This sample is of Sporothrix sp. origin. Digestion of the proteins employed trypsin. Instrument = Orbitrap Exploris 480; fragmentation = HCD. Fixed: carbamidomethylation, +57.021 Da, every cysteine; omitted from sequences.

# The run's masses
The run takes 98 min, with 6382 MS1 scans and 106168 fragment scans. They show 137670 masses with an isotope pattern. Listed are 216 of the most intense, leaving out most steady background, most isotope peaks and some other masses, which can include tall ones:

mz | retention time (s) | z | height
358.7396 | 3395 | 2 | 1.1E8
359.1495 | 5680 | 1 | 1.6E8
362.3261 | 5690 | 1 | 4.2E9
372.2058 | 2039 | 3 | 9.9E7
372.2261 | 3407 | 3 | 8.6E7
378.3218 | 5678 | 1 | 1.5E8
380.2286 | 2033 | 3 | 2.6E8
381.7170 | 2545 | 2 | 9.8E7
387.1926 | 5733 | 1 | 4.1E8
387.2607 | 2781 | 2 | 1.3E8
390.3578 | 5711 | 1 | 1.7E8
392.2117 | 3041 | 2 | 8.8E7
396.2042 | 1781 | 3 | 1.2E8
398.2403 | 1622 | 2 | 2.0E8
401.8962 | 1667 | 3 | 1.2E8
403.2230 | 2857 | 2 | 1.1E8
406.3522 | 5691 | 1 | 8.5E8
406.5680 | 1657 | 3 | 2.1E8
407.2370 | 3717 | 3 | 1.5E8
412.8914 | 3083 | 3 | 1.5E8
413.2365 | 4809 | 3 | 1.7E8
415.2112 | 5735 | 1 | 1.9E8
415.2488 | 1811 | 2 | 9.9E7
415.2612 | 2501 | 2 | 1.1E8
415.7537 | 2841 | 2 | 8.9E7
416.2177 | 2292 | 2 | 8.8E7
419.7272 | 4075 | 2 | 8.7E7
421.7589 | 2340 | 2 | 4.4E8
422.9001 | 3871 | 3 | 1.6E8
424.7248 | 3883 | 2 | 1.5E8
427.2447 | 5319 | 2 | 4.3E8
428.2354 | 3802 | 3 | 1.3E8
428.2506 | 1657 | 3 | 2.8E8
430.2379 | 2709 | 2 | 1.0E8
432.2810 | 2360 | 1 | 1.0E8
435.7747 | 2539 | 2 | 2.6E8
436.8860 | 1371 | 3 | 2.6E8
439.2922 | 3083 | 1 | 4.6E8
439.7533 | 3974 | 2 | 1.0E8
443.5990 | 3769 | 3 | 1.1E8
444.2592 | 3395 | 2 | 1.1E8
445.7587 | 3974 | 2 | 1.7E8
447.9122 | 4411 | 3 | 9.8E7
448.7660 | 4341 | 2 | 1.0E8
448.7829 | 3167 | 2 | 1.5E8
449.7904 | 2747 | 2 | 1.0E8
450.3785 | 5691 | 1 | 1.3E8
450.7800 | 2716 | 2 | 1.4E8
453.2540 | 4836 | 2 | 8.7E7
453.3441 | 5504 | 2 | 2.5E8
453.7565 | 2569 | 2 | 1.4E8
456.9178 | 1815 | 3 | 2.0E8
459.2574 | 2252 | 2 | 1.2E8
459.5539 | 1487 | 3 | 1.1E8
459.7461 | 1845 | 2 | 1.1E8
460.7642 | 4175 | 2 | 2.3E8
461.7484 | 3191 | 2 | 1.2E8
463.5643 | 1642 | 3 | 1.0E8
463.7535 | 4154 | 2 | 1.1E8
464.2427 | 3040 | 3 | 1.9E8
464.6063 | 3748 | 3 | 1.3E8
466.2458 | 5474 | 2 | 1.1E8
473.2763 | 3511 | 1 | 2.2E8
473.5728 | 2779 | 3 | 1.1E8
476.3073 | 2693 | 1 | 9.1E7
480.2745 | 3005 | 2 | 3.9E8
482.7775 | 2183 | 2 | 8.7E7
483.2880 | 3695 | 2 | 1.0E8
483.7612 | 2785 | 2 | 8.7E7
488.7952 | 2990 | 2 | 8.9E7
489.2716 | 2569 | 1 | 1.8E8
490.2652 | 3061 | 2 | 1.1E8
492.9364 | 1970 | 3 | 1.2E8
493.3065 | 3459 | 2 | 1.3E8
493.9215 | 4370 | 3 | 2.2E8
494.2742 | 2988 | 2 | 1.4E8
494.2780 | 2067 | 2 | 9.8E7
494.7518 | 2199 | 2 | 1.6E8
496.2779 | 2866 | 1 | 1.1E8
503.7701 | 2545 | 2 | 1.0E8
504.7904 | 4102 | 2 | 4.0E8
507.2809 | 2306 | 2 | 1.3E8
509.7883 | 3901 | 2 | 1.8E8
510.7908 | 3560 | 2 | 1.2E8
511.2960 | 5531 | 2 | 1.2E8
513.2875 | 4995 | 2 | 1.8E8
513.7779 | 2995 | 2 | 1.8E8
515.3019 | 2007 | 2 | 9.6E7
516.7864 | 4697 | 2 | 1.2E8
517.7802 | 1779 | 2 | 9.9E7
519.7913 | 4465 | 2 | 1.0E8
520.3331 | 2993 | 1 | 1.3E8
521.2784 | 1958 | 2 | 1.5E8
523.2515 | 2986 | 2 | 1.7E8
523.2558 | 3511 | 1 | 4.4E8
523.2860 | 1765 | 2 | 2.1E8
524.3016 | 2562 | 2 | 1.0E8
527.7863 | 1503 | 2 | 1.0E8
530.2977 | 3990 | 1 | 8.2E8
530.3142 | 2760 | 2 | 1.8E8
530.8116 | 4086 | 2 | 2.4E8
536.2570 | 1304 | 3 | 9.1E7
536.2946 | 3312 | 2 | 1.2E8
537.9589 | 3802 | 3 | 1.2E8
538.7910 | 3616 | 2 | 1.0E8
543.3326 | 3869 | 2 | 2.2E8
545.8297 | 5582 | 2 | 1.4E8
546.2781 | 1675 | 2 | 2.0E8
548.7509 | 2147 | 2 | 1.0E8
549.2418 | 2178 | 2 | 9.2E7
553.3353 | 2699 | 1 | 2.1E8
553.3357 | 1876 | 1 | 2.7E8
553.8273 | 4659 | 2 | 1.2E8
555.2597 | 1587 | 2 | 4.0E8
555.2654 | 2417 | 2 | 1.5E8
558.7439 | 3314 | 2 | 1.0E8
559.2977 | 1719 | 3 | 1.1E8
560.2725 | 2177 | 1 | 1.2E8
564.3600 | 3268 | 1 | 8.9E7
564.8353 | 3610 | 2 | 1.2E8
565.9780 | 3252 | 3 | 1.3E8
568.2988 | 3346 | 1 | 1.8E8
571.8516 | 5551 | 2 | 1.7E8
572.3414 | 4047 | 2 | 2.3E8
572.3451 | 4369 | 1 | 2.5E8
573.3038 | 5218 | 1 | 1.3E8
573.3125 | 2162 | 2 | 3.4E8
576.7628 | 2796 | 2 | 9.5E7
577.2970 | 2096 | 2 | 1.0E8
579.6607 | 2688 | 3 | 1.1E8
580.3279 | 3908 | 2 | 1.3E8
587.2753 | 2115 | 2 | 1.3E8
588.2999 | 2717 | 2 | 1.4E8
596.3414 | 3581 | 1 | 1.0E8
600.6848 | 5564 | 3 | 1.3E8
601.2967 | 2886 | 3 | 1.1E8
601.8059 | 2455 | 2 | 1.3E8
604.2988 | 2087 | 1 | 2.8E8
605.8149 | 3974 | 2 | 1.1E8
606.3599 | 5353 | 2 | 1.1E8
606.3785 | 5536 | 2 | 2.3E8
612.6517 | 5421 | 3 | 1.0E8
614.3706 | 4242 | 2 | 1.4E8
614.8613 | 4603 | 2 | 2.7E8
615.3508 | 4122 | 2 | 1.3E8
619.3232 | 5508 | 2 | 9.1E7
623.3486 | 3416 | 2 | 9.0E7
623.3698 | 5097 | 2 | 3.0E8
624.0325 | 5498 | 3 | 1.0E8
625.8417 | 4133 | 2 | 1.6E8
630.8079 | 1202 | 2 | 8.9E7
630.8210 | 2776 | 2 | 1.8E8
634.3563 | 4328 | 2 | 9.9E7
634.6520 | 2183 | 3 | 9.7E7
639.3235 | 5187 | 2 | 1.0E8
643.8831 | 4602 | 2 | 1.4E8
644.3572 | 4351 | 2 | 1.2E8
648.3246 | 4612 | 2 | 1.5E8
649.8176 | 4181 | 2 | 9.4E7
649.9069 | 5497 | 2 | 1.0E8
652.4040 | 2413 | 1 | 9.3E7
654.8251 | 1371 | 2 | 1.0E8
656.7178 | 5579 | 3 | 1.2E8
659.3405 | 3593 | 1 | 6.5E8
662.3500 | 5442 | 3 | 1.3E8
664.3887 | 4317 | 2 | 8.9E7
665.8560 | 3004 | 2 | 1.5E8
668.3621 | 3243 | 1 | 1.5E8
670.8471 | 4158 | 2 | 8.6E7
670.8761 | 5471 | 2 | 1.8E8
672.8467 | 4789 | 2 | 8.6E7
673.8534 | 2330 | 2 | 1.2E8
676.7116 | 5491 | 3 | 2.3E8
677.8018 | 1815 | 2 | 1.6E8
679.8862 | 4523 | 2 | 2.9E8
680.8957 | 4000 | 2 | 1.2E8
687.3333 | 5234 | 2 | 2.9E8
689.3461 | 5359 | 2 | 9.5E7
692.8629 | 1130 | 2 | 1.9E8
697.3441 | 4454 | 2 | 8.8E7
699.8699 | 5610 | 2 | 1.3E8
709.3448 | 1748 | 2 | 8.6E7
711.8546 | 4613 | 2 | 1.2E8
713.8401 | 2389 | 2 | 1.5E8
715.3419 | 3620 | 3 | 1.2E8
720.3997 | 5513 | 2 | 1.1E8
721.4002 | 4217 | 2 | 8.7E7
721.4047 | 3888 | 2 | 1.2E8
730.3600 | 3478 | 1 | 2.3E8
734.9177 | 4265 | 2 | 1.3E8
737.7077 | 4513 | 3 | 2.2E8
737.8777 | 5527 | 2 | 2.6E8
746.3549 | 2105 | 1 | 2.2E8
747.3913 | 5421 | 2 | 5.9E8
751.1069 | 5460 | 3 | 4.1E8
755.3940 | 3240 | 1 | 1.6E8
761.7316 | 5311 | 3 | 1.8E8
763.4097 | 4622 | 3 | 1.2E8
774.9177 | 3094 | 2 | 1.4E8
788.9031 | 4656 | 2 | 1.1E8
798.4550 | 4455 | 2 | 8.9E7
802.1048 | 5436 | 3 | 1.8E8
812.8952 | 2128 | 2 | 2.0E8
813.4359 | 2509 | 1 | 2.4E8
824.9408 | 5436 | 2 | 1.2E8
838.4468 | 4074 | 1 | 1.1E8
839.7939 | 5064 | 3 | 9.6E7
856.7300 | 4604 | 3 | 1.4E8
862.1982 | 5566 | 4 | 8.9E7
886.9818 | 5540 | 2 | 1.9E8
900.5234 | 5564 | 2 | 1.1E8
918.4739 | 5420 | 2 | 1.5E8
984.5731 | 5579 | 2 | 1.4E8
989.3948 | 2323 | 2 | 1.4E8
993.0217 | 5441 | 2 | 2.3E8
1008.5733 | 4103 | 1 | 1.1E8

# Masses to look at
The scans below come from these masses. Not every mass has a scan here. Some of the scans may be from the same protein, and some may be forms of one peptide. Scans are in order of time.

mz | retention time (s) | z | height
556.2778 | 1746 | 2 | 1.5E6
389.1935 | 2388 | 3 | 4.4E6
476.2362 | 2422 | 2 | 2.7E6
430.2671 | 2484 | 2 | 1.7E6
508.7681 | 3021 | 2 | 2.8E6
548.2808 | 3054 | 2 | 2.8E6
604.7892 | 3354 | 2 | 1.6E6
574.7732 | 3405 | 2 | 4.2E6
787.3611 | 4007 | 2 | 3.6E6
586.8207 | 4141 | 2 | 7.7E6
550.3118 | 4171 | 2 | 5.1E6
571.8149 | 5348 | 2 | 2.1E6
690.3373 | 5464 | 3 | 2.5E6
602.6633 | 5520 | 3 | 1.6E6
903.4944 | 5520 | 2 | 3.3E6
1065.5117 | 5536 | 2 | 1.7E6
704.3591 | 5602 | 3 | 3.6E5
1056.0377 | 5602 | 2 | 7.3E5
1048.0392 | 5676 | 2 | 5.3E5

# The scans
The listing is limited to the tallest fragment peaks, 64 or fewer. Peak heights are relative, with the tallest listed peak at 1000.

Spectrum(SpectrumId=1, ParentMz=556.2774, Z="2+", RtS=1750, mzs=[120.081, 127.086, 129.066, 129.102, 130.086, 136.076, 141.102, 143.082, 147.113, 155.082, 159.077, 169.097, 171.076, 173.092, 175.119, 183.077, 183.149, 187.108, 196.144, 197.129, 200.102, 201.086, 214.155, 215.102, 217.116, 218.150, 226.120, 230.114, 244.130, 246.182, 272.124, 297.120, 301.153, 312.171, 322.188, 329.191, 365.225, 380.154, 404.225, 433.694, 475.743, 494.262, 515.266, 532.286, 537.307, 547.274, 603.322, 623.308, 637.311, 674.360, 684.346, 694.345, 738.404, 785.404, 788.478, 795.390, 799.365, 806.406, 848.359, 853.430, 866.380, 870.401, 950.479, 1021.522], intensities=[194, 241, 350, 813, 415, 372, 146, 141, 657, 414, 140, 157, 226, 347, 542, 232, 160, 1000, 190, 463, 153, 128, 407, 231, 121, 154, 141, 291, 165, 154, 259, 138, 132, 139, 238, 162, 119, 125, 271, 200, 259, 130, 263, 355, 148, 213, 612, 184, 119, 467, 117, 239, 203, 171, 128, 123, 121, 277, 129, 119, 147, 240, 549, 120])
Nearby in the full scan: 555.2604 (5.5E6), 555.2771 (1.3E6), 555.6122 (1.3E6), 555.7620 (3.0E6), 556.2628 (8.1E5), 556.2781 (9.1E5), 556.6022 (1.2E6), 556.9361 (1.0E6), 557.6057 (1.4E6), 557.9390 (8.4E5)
Interpretation: QIADM[Oxidation]GAYVK, 99%
Protein: Eukaryotic translation initiation factor 2 subunit alpha (SUI2, A0ABP0CDX6, Sporothrix eucalyptigena)
What each peak is: 147.113 [y1] | 246.182 [y2] | 537.307 [y5] | 684.346 [y6] | 799.365 [y7] | 870.401 [y8] | 866.380 [b8] | 129.102 [y1-H2O] | 130.086 [y1-NH3] | 806.406 [y8-CH4SO] | 848.359 [b8-H2O] | 214.155 [a2] | 547.274 [prec-H2O(2+)] | 136.076 [imm. Y]

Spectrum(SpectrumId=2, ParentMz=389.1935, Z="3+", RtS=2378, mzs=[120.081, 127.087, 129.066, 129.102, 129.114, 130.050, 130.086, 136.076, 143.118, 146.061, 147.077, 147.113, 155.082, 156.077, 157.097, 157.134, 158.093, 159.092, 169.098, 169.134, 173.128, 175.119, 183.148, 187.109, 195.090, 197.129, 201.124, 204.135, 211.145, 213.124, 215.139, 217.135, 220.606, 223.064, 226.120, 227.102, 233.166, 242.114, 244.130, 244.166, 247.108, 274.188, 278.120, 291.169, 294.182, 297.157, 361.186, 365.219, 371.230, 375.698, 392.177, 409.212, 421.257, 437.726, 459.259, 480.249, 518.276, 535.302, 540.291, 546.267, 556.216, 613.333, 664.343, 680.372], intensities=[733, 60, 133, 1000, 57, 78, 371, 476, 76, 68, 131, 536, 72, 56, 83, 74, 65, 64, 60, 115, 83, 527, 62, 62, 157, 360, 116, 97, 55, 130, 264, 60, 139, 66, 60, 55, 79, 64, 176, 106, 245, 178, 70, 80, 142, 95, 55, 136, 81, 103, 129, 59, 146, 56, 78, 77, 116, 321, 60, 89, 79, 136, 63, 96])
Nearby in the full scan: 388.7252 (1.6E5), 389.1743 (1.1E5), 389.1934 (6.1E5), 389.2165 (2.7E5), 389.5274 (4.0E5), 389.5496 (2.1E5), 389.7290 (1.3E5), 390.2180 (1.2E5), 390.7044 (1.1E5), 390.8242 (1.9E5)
Interpretation: QYGHSLDAFK, 99%
Protein: Eukaryotic translation initiation factor 2 subunit alpha (SUI2, A0ABP0CDX6, Sporothrix eucalyptigena)
What each peak is: 147.113 [y1] | 294.182 [y2] | 365.219 [y3] | 480.249 [y4] | 680.372 [y6] | 409.212 [y7(2+)] | 437.726 [y8(2+)] | 129.102 [y1-H2O] | 130.086 [y1-NH3] | 556.216 [b5-NH3] | 278.120 [b5-H2O(2+)] | 392.177 [b7-H2O(2+)] | 120.081 [imm. F] | 136.076 [imm. Y]

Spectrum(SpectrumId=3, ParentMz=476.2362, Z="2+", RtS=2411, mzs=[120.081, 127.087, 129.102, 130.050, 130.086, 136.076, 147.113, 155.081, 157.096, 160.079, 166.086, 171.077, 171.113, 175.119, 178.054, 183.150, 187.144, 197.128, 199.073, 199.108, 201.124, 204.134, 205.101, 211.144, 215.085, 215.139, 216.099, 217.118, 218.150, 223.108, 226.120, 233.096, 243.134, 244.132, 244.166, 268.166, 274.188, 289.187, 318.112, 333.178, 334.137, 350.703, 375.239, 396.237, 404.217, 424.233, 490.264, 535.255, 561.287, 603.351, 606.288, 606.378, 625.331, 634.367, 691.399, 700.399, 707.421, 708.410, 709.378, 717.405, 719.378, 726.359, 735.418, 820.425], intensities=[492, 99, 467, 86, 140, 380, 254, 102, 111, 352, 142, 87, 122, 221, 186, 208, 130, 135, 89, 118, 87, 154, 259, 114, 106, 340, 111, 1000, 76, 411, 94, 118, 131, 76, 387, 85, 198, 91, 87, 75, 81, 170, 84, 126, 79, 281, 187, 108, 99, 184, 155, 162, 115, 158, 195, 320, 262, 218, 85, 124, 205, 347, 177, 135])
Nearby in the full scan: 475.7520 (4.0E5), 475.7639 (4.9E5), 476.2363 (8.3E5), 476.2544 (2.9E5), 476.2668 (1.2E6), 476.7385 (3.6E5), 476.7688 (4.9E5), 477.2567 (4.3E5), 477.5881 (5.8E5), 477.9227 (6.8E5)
Interpretation: MTLAMDAAK, 99%
Protein: DUF5672 domain-containing protein (SEPCBS119000_000869, A0ABP0D7L5, Sporothrix epigloea)
What each peak is: 147.113 [y1] | 218.150 [y2] | 289.187 [y3] | 404.217 [y4] | 535.255 [y5] | 606.288 [y6] | 719.378 [y7] | 820.425 [y8] | 233.096 [b2] | 129.102 [y1-H2O] | 130.086 [y1-NH3] | 201.124 [y2-NH3] | 215.085 [b2-H2O] | 205.101 [a2]

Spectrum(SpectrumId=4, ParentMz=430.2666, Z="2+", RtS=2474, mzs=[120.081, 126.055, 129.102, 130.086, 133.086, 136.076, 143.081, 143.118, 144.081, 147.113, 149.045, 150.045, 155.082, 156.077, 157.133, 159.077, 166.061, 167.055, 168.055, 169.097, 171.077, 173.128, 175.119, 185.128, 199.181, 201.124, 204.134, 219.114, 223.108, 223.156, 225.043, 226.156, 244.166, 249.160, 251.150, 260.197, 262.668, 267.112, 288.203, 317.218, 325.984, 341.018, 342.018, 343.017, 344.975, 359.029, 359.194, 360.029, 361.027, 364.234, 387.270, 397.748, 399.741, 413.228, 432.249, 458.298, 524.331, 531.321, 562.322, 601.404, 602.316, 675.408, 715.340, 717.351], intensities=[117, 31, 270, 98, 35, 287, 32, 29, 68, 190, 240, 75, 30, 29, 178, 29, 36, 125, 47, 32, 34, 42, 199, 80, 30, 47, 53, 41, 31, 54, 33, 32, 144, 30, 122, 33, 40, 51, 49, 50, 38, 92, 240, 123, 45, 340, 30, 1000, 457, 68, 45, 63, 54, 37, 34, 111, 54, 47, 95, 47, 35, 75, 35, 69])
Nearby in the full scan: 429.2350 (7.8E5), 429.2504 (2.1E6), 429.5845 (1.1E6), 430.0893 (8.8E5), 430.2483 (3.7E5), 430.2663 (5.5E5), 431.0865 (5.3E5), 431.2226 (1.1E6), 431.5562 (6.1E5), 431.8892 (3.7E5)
Interpretation: ALISSAIGK, 90%
Protein: Acyl-CoA desaturase (OLE1, A0ABP0ALE1, Sporothrix eucalyptigena)
What each peak is: 147.113 [y1] | 204.134 [y2] | 317.218 [y3] | 562.322 [y6] | 675.408 [y7] | 185.128 [b2] | 129.102 [y1-H2O] | 130.086 [y1-NH3] | 157.133 [a2]

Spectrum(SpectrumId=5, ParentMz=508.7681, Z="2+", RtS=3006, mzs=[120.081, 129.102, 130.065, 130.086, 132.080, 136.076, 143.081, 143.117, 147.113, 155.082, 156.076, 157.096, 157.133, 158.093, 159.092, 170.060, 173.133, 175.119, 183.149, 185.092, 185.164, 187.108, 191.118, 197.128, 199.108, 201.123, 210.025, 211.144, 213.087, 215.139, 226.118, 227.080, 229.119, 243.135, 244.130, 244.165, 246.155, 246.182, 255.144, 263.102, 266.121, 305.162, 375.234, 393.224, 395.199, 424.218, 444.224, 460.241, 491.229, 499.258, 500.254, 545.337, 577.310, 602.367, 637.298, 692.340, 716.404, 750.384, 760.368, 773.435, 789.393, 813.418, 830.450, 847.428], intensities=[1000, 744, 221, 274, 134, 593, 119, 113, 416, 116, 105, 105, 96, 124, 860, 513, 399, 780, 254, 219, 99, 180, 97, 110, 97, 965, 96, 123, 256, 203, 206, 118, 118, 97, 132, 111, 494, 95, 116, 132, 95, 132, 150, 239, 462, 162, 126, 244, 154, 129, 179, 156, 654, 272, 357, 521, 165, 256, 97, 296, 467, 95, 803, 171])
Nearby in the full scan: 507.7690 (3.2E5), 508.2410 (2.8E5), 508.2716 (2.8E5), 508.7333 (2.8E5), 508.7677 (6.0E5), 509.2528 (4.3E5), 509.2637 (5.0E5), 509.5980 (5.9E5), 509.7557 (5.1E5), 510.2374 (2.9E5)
Interpretation: WGGNGGLSIR, 99%
Protein: DUF5672 domain-containing protein (SEPCBS119000_000869, A0ABP0D7L5, Sporothrix epigloea)
What each peak is: 175.119 [y1] | 375.234 [y3] | 545.337 [y5] | 602.367 [y6] | 716.404 [y7] | 773.435 [y8] | 830.450 [y9] | 158.093 [y1-NH3] | 813.418 [y9-NH3] | 500.254 [prec-NH3(2+)] | 159.092 [imm. W]

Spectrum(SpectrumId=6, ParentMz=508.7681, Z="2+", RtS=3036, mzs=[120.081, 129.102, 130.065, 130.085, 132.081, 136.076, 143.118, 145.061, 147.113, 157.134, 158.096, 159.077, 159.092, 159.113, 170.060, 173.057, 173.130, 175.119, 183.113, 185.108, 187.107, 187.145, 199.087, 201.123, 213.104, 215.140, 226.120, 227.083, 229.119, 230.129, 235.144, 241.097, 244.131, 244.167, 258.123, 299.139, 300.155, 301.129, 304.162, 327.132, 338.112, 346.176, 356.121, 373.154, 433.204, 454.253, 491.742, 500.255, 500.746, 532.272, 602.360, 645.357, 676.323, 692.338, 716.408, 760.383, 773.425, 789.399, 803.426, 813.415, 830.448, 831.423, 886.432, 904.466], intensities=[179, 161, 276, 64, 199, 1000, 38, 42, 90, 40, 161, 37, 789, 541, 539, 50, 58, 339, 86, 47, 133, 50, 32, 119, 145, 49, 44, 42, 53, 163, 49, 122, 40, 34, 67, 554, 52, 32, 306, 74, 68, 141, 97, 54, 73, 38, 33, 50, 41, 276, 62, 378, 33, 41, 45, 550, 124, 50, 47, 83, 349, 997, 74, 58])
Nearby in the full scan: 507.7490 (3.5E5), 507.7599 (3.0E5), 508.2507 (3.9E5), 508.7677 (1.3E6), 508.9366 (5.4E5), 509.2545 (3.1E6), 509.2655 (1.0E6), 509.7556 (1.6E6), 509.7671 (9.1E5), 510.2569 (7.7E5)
The same precursor as scan 5. Shared peaks include scan 5's y1, y6, y7, y8 and y9.
Interpretation: WGGNGGLSIR, 99%
Protein: DUF5672 domain-containing protein (SEPCBS119000_000869, A0ABP0D7L5, Sporothrix epigloea)
What each peak is: 175.119 [y1] | 602.360 [y6] | 716.408 [y7] | 773.425 [y8] | 830.448 [y9] | 301.129 [b3] | 813.415 [y9-NH3] | 500.255 [prec-NH3(2+)] | 159.092 [imm. W]

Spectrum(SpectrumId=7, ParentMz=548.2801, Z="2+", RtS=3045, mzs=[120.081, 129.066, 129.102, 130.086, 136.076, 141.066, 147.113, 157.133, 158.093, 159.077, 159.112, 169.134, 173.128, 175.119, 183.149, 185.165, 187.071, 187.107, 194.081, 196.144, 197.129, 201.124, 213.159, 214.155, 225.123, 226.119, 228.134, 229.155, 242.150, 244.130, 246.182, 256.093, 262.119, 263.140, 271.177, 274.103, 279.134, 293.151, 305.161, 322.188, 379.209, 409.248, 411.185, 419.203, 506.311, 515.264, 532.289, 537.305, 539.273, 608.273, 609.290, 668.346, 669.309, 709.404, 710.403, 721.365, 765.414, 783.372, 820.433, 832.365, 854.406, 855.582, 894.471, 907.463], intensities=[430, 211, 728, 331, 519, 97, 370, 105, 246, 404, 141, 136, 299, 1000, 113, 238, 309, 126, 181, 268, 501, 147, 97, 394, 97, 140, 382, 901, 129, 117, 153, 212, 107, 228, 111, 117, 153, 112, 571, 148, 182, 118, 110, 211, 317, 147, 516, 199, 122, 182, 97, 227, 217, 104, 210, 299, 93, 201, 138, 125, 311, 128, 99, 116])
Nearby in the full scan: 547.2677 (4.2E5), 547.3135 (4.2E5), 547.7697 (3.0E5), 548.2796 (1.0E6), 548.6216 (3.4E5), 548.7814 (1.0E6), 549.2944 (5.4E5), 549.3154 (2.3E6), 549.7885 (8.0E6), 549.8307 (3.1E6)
Compared with scan 1, this peptide measures about 15.99 Da lighter. The peaks in common include that scan's y1, y2 and y5. Moved by the same mass: that scan's y6 to 668.346, y7 to 783.372, y8 to 854.406.
Interpretation: QIADMGAYVK, 99%
Protein: Eukaryotic translation initiation factor 2 subunit alpha (SUI2, A0ABP0CDX6, Sporothrix eucalyptigena)
What each peak is: 147.113 [y1] | 246.182 [y2] | 409.248 [y3] | 537.305 [y5] | 668.346 [y6] | 783.372 [y7] | 854.406 [y8] | 242.150 [b2] | 129.102 [y1-H2O] | 130.086 [y1-NH3] | 229.155 [y2-NH3] | 225.123 [b2-NH3] | 411.185 [b4-NH3] | 669.309 [b7-H2O] | 832.365 [b8-H2O] | 214.155 [a2] | 539.273 [prec-H2O(2+)] | 136.076 [imm. Y]

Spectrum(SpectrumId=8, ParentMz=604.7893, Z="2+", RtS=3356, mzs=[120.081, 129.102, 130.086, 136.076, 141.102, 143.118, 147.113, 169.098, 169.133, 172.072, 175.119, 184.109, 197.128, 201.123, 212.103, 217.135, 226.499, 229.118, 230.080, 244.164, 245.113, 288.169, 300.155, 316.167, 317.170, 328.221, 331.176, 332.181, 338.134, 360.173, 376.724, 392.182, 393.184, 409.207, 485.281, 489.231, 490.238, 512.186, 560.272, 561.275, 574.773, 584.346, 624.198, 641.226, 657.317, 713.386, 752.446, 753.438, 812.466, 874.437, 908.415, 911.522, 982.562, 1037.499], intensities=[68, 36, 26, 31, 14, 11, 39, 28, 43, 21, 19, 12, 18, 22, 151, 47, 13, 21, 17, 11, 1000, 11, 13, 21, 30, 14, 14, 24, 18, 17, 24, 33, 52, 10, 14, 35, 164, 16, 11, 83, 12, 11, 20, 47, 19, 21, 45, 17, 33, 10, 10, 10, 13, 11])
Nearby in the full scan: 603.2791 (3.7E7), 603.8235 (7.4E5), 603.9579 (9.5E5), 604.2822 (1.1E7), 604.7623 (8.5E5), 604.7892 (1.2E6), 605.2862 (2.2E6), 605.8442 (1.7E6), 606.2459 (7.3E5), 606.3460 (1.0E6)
Interpretation: [Carbamyl]-QYGHSLDAFK, 40%; alternatively none of these, 60%
Protein: Eukaryotic translation initiation factor 2 subunit alpha (SUI2, A0ABP0CDX6, Sporothrix eucalyptigena), if the peptide is right
What each peak is: 147.113 [y1] | 409.207 [y7(2+)] | 874.437 [y8] | 1037.499 [y9] | 172.072 [b1] | 129.102 [y1-H2O] | 130.086 [y1-NH3] | 512.186 [b4-NH3] | 120.081 [imm. F] | 136.076 [imm. Y]

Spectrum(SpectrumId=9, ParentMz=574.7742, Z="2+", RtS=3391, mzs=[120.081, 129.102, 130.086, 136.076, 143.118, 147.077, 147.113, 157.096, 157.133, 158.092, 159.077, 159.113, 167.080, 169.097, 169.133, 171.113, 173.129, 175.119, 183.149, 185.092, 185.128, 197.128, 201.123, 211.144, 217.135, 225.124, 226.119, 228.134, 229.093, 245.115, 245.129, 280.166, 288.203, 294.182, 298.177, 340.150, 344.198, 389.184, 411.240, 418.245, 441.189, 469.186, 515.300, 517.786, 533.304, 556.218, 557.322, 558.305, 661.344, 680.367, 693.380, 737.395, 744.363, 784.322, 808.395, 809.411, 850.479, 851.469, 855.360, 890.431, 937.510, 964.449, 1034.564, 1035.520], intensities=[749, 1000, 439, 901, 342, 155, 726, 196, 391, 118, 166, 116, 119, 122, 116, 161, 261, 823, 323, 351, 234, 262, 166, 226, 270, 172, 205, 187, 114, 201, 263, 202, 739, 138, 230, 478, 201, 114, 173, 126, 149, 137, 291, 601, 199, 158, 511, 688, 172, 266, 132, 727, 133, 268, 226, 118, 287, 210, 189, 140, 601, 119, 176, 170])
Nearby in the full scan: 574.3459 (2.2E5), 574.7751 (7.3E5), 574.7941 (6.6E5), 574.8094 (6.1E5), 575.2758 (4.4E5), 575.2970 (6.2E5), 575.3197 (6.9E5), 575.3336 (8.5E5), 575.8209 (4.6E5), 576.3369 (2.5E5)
Against scan 2, this peptide measures about 17.02 Da lighter. Recurring here: scan 2's y1, y2 and y6.
Interpretation: [Gln->pyro-Glu]-QYGHSLDAFK, 99%
Protein: Eukaryotic translation initiation factor 2 subunit alpha (SUI2, A0ABP0CDX6, Sporothrix eucalyptigena)
What each peak is: 147.113 [y1] | 294.182 [y2] | 680.367 [y6] | 469.186 [b4] | 556.218 [b5] | 784.322 [b7] | 855.360 [b8] | 129.102 [y1-H2O] | 130.086 [y1-NH3] | 441.189 [a4] | 120.081 [imm. F] | 136.076 [imm. Y]

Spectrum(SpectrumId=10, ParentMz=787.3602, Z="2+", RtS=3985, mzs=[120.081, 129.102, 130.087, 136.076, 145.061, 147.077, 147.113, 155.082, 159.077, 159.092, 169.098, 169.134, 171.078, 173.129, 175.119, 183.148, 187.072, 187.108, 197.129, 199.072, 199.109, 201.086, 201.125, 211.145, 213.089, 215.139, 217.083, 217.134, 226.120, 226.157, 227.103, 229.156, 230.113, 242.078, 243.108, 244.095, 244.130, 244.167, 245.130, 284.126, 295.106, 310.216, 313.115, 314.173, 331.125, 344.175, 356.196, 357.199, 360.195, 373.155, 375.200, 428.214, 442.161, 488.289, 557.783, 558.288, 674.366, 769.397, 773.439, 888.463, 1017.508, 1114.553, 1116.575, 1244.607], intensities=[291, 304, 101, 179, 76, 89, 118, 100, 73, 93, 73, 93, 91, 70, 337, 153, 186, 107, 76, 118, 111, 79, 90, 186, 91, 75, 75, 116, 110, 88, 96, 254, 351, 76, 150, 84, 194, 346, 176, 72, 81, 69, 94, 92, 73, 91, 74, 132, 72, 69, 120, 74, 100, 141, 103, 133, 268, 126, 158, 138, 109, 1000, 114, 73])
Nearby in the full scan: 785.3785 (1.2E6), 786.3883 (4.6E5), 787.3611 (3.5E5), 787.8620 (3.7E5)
Interpretation: ADGSEPEDVWLAER, 99%
Protein: DUF5672 domain-containing protein (SEPCBS119000_000869, A0ABP0D7L5, Sporothrix epigloea)
What each peak is: 175.119 [y1] | 375.200 [y3] | 488.289 [y4] | 674.366 [y5] | 773.439 [y6] | 888.463 [y7] | 1017.508 [y8] | 1114.553 [y9] | 557.783 [y9(2+)] | 187.072 [b2] | 244.095 [b3] | 331.125 [b4] | 313.115 [b4-H2O] | 442.161 [b5-H2O] | 159.077 [a2] | 314.173 [LAE internal] | 159.092 [imm. W] | 558.288 [y9(2+) iso1]

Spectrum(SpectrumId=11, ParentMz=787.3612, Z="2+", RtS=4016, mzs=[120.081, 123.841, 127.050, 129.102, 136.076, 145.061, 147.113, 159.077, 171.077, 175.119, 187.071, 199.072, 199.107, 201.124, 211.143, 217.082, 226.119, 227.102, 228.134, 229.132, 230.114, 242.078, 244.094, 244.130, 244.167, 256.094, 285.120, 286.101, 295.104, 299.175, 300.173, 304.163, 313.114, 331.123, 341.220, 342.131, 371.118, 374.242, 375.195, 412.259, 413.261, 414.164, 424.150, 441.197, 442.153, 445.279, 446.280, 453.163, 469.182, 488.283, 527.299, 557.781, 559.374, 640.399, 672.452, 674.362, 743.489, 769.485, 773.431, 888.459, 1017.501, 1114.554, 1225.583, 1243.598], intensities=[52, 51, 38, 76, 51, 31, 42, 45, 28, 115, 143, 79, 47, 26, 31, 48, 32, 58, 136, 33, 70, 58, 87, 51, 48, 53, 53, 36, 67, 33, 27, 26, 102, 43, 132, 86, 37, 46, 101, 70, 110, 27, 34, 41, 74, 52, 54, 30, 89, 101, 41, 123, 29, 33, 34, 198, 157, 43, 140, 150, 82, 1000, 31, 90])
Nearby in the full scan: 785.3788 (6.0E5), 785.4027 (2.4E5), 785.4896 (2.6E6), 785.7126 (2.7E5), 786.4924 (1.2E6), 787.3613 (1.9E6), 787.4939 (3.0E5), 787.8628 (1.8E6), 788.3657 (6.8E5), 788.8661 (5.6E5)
The same precursor as scan 10. The peaks in common include scan 10's y3, y4, y5, y6, y7, y8, y9 and y9(2+).
Interpretation: ADGSEPEDVWLAER, 99%
Protein: DUF5672 domain-containing protein (SEPCBS119000_000869, A0ABP0D7L5, Sporothrix epigloea)
What each peak is: 175.119 [y1] | 304.163 [y2] | 375.195 [y3] | 488.283 [y4] | 674.362 [y5] | 773.431 [y6] | 888.459 [y7] | 1017.501 [y8] | 1114.554 [y9] | 557.781 [y9(2+)] | 1243.598 [y10] | 187.071 [b2] | 244.094 [b3] | 331.123 [b4] | 1225.583 [y10-H2O] | 313.114 [b4-H2O] | 442.153 [b5-H2O] | 159.077 [a2] | 127.050 [GS-H2O internal] | 145.061 [GS internal] | 199.072 [SE-H2O internal] | 199.107 [EP-CO internal] | 217.082 [SE internal] | 227.102 [EP internal] | 300.173 [WL internal] | 342.131 [PED internal] | 441.197 [PEDV internal]

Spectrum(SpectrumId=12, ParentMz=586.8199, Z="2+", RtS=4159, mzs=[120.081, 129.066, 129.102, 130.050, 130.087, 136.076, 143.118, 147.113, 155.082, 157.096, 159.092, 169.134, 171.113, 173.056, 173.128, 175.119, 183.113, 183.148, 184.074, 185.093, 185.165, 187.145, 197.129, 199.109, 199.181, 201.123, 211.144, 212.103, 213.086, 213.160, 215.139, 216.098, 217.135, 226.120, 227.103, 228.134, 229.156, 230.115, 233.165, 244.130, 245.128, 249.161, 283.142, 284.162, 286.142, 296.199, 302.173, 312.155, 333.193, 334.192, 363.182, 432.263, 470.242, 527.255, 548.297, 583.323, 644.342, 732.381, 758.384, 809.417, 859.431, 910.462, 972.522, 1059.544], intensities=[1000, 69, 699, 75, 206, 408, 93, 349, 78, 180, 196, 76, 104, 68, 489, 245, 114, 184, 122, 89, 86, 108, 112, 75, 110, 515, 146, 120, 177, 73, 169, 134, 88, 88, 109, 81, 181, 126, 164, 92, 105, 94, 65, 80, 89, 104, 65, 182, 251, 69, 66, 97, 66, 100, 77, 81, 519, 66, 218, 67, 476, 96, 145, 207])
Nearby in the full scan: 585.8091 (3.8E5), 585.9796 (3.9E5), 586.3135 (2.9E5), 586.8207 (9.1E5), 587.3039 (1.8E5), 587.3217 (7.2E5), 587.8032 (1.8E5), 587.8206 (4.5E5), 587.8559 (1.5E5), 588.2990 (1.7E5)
Interpretation: LSITNPDVWK, 99%
Protein: Eukaryotic translation initiation factor 2 subunit alpha (SUI2, A0ABP0CDX6, Sporothrix eucalyptigena)
What each peak is: 147.113 [y1] | 333.193 [y2] | 432.263 [y3] | 644.342 [y5] | 758.384 [y6] | 859.431 [y7] | 972.522 [y8] | 1059.544 [y9] | 201.123 [b2] | 129.102 [y1-H2O] | 130.087 [y1-NH3] | 183.113 [b2-H2O] | 296.199 [b3-H2O] | 173.128 [a2] | 284.162 [SIT-H2O internal] | 302.173 [SIT internal] | 312.155 [PDV internal] | 159.092 [imm. W]

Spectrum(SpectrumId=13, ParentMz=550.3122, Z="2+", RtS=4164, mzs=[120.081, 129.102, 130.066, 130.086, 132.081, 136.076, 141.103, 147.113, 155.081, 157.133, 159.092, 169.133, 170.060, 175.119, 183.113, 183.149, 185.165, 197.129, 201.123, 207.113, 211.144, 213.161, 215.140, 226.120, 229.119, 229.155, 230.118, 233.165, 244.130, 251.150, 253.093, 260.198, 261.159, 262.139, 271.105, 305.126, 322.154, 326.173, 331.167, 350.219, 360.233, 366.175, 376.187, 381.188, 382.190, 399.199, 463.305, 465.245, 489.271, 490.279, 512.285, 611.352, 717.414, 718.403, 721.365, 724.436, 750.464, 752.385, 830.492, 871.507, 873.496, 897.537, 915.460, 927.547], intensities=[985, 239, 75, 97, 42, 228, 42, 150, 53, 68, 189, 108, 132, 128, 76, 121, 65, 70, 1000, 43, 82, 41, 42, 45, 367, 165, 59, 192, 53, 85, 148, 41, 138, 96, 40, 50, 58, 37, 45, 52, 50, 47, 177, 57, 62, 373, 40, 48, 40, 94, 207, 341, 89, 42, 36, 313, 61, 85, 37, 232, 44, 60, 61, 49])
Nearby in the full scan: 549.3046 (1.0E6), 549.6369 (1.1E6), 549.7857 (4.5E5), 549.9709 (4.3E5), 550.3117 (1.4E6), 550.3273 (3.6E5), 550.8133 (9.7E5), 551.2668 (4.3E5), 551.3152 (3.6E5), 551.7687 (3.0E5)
Interpretation: DLFLVIHDK, 99%
Protein: Cytochrome b5 heme-binding domain-containing protein (SEUCBS140593_003354, A0ABP0BEF3, Sporothrix eucalyptigena)
What each peak is: 147.113 [y1] | 262.139 [y2] | 399.199 [y3] | 512.285 [y4] | 611.352 [y5] | 724.436 [y6] | 871.507 [y7] | 229.119 [b2] | 376.187 [b3] | 489.271 [b4] | 129.102 [y1-H2O] | 130.086 [y1-NH3] | 244.130 [y2-H2O] | 381.188 [y3-H2O] | 201.123 [a2] | 185.165 [LV-CO internal] | 213.161 [LV internal] | 233.165 [LF-CO internal] | 251.150 [IH internal] | 253.093 [HD internal] | 261.159 [LF internal] | 350.219 [VIH internal] | 366.175 [IHD internal] | 463.305 [LVIH internal] | 465.245 [VIHD internal] | 120.081 [imm. F]

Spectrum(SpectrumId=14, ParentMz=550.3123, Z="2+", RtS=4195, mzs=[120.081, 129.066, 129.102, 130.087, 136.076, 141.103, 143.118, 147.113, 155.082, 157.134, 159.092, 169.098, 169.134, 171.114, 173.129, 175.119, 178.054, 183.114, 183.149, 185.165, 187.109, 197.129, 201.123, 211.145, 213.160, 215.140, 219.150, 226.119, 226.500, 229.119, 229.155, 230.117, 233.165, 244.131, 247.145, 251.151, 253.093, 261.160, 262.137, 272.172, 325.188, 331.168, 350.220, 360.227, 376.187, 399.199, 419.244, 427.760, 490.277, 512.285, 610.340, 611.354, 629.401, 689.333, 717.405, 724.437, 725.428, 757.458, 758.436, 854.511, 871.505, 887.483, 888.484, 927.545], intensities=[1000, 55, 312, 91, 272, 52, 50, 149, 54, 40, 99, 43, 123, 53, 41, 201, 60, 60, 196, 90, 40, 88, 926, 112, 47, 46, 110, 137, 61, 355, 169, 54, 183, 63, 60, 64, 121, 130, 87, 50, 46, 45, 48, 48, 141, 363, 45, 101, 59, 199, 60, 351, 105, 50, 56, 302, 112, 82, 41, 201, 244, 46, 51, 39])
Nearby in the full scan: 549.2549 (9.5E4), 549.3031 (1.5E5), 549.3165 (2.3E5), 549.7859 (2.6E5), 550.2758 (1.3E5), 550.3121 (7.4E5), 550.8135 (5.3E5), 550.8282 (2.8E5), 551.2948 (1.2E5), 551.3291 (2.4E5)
Same precursor as scan 13. Shared peaks include scan 13's b3, y1, y2, y3, y4, y5, y6 and y7.
Interpretation: DLFLVIHDK, 99%
Protein: Cytochrome b5 heme-binding domain-containing protein (SEUCBS140593_003354, A0ABP0BEF3, Sporothrix eucalyptigena)
What each peak is: 147.113 [y1] | 262.137 [y2] | 399.199 [y3] | 512.285 [y4] | 611.354 [y5] | 724.437 [y6] | 871.505 [y7] | 229.119 [b2] | 376.187 [b3] | 129.102 [y1-H2O] | 130.087 [y1-NH3] | 244.131 [y2-H2O] | 201.123 [a2] | 185.165 [LV-CO internal] | 213.160 [LV internal] | 233.165 [LF-CO internal] | 251.151 [IH internal] | 253.093 [HD internal] | 261.160 [LF internal] | 350.220 [VIH internal] | 360.227 [FLV internal] | 120.081 [imm. F]

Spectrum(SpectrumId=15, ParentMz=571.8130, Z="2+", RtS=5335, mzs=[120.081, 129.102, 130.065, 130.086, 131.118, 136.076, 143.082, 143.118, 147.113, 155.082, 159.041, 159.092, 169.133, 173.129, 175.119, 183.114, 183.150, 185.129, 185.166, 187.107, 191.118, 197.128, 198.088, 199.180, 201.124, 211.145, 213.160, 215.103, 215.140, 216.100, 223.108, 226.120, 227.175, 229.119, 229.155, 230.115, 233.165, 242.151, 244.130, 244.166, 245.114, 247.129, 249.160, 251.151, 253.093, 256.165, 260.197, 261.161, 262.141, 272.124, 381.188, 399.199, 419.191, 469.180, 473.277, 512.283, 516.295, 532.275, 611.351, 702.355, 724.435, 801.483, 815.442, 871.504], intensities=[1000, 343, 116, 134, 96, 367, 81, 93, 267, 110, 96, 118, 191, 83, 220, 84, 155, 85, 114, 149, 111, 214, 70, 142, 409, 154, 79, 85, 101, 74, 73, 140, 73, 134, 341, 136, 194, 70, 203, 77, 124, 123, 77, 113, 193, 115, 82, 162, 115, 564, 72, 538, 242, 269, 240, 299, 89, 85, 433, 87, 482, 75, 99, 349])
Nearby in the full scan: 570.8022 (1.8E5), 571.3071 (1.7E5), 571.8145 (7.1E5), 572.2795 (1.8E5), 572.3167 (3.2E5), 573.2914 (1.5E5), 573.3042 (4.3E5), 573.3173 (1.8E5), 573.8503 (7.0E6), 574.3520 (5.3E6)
Relative to scan 14, this peptide measures about 43.00 Da heavier. The peaks in common include scan 14's y1, y2, y3, y4, y5, y6 and y7. Shifted by that mass: scan 14's b2 to 272.124, b3 to 419.191.
Interpretation: [Carbamyl]-DLFLVIHDK, 85%; alternatively none of these, 15%
Protein: Cytochrome b5 heme-binding domain-containing protein (SEUCBS140593_003354, A0ABP0BEF3, Sporothrix eucalyptigena)
What each peak is: 147.113 [y1] | 262.141 [y2] | 399.199 [y3] | 512.283 [y4] | 611.351 [y5] | 724.435 [y6] | 871.504 [y7] | 159.041 [b1] | 272.124 [b2] | 419.191 [b3] | 532.275 [b4] | 129.102 [y1-H2O] | 130.086 [y1-NH3] | 245.114 [y2-NH3] | 381.188 [y3-H2O] | 244.130 [a2] | 185.166 [LV-CO internal] | 213.160 [LV internal] | 233.165 [LF-CO internal] | 251.151 [IH internal] | 253.093 [HD internal] | 261.161 [LF internal] | 120.081 [imm. F]

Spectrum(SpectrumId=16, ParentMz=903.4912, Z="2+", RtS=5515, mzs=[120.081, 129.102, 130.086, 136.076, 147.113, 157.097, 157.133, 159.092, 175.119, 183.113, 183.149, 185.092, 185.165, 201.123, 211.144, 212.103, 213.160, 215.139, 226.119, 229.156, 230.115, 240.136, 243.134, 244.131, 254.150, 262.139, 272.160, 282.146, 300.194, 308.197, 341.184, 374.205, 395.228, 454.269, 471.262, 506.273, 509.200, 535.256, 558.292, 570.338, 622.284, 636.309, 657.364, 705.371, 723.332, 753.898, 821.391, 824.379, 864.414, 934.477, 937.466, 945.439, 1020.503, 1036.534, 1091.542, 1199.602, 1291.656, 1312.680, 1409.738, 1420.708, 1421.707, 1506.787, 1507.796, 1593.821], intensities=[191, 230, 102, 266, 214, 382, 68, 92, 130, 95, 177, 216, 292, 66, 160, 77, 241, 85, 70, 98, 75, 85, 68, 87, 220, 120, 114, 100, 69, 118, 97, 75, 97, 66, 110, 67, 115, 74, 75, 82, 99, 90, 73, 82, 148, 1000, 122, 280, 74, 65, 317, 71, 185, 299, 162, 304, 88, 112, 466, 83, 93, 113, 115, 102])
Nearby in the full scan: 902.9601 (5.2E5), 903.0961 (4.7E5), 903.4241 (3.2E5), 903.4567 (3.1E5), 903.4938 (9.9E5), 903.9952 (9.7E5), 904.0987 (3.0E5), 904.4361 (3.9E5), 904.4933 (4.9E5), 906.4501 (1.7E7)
Interpretation: LVSPPLYVLTSTCLDK, 99%
Protein: Eukaryotic translation initiation factor 2 subunit alpha (SUI2, A0ABP0CDX6, Sporothrix eucalyptigena)
What each peak is: 147.113 [y1] | 262.139 [y2] | 535.256 [y4] | 636.309 [y5] | 723.332 [y6] | 824.379 [y7] | 937.466 [y8] | 1036.534 [y9] | 1199.602 [y10] | 1312.680 [y11] | 1409.738 [y12] | 705.371 [y12(2+)] | 1506.787 [y13] | 753.898 [y13(2+)] | 1593.821 [y14] | 213.160 [b2] | 300.194 [b3] | 129.102 [y1-H2O] | 130.086 [y1-NH3] | 244.131 [y2-H2O] | 185.165 [a2] | 157.097 [SP-CO internal] | 183.149 [PL-CO internal] | 185.092 [SP internal] | 211.144 [PL internal] | 215.139 [LT internal] | 282.146 [SPP internal] | 308.197 [PPL internal] | 374.205 [PLY internal] | 395.228 [SPPL internal] | 471.262 [PPLY internal] | 136.076 [imm. Y] | 1507.796 [y13 iso1]

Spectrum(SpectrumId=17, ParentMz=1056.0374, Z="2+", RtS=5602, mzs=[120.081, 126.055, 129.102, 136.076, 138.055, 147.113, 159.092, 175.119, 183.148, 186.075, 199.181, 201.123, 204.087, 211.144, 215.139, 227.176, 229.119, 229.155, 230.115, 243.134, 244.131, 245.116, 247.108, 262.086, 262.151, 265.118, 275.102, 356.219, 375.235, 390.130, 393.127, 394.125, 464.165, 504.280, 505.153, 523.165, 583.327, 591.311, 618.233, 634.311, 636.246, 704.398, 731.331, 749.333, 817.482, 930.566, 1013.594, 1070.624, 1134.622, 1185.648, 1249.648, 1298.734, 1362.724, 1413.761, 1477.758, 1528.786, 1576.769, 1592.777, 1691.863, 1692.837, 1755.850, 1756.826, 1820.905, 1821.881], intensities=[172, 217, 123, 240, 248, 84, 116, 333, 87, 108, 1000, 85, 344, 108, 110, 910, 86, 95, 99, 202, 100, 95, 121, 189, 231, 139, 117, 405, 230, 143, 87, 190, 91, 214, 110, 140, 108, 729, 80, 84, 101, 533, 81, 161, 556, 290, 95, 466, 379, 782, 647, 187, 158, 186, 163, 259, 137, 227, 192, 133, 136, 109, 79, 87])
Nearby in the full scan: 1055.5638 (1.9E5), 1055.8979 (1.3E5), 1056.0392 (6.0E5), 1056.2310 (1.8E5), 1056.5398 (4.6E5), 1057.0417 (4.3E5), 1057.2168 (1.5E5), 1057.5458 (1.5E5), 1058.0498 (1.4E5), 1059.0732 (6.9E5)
Interpretation: LLEYDDIDGM[Oxidation]ILLSELSR, 99%
Protein: Eukaryotic translation initiation factor 2 subunit alpha (SUI2, A0ABP0CDX6, Sporothrix eucalyptigena)
What each peak is: 175.119 [y1] | 262.151 [y2] | 375.235 [y3] | 504.280 [y4] | 591.311 [y5] | 704.398 [y6] | 817.482 [y7] | 930.566 [y8] | 1134.622 [y10] | 1249.648 [y11] | 1362.724 [y12] | 1477.758 [y13] | 1592.777 [y14] | 1755.850 [y15] | 227.176 [b2] | 356.219 [b3] | 634.311 [b5] | 749.333 [b6] | 1013.594 [y9-CH4SO] | 1070.624 [y10-CH4SO] | 1185.648 [y11-CH4SO] | 1298.734 [y12-CH4SO] | 1413.761 [y13-CH4SO] | 1528.786 [y14-CH4SO] | 1820.905 [y16-CH4SO] | 731.331 [b6-H2O] | 199.181 [a2] | 201.123 [LS internal] | 215.139 [LE-CO internal] | 229.119 [DI internal] | 243.134 [LE internal] | 394.125 [YDD internal] | 523.165 [EYDD internal] | 136.076 [imm. Y]

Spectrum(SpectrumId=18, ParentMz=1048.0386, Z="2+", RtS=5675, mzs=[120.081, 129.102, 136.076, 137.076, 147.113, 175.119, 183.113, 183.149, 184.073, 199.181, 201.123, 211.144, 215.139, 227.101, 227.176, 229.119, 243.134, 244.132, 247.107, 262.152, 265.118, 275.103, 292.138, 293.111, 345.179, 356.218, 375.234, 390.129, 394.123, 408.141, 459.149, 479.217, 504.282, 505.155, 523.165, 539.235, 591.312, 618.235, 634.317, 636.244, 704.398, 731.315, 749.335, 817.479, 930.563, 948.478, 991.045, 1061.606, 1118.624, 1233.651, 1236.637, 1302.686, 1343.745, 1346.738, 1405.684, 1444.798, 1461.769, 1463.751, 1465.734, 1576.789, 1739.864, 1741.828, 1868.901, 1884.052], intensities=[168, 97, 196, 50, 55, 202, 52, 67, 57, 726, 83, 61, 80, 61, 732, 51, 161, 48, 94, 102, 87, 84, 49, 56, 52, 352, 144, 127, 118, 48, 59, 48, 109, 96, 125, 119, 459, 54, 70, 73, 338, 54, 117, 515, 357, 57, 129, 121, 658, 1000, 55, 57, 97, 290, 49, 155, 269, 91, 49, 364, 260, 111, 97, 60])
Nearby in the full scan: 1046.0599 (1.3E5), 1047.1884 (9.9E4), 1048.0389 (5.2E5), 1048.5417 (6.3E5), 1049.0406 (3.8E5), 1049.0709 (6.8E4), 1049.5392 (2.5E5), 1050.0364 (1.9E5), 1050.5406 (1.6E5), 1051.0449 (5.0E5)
Compared with scan 17, this peptide measures about 16.00 Da lighter. The peaks in common include that scan's y1, y2, y3, y4, y5, y6, y7 and y8. Moved by the same mass: scan 17's y10 to 1118.624, y11 to 1233.651, y12 to 1346.738, y13 to 1461.769, y14 to 1576.789.
Interpretation: LLEYDDIDGMILLSELSR, 99%
Protein: Eukaryotic translation initiation factor 2 subunit alpha (SUI2, A0ABP0CDX6, Sporothrix eucalyptigena)
What each peak is: 175.119 [y1] | 262.152 [y2] | 375.234 [y3] | 504.282 [y4] | 591.312 [y5] | 704.398 [y6] | 817.479 [y7] | 930.563 [y8] | 1061.606 [y9] | 1118.624 [y10] | 1233.651 [y11] | 1346.738 [y12] | 1461.769 [y13] | 1576.789 [y14] | 1739.864 [y15] | 1868.901 [y16] | 227.176 [b2] | 356.218 [b3] | 749.335 [b6] | 199.181 [a2] | 183.113 [LS-H2O internal] | 201.123 [LS internal] | 215.139 [LE-CO internal] | 229.119 [DI internal] | 243.134 [LE internal] | 265.118 [EY-CO internal] | 275.103 [EY-H2O internal] | 293.111 [EY internal] | 390.129 [EYD-H2O internal] | 394.123 [YDD internal] | 408.141 [EYD internal] | 523.165 [EYDD internal] | 136.076 [imm. Y]

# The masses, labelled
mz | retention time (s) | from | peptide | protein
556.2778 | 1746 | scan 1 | QIADM[Oxidation]GAYVK | SUI2
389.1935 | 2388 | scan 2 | QYGHSLDAFK | SUI2
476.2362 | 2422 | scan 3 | MTLAMDAAK | DUF5672 domain-containing protein (A0ABP0D7L5)
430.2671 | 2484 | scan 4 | ALISSAIGK | OLE1
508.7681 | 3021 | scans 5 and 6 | WGGNGGLSIR | DUF5672 domain-containing protein (A0ABP0D7L5)
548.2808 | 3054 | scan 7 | QIADMGAYVK | SUI2
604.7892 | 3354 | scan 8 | [Carbamyl]-QYGHSLDAFK (only a guess) | SUI2, if the peptide is right
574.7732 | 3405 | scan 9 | [Gln->pyro-Glu]-QYGHSLDAFK | SUI2
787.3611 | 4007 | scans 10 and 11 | ADGSEPEDVWLAER | DUF5672 domain-containing protein (A0ABP0D7L5)
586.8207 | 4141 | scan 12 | LSITNPDVWK | SUI2
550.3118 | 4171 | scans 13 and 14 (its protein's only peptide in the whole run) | DLFLVIHDK | Cytochrome b5 heme-binding domain-containing protein (A0ABP0BEF3) (rests on one peptide)
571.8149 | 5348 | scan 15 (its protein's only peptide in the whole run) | [Carbamyl]-DLFLVIHDK | Cytochrome b5 heme-binding domain-containing protein (A0ABP0BEF3) (rests on one peptide)
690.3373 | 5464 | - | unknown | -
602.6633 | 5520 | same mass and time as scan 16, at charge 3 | LVSPPLYVLTSTCLDK | SUI2
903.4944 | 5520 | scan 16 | LVSPPLYVLTSTCLDK | SUI2
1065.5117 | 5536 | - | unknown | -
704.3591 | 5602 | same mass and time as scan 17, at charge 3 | LLEYDDIDGM[Oxidation]ILLSELSR | SUI2
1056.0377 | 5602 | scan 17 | LLEYDDIDGM[Oxidation]ILLSELSR | SUI2
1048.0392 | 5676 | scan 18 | LLEYDDIDGMILLSELSR | SUI2

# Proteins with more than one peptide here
- Scans 1, 2, 7, 9, 12, 16, 17 and 18: 5 peptides of Eukaryotic translation initiation factor 2 subunit alpha (SUI2, A0ABP0CDX6, Sporothrix eucalyptigena). These scans cover residues 26-53, 137-156 and 222-237 of its 309 residues. Scan 8 may belong here too.
- Scans 3, 5, 6, 10 and 11: 3 peptides of DUF5672 domain-containing protein (SEPCBS119000_000869, A0ABP0D7L5, Sporothrix epigloea). These scans cover residues 222-231, 246-259 and 360-368 of its 416 residues.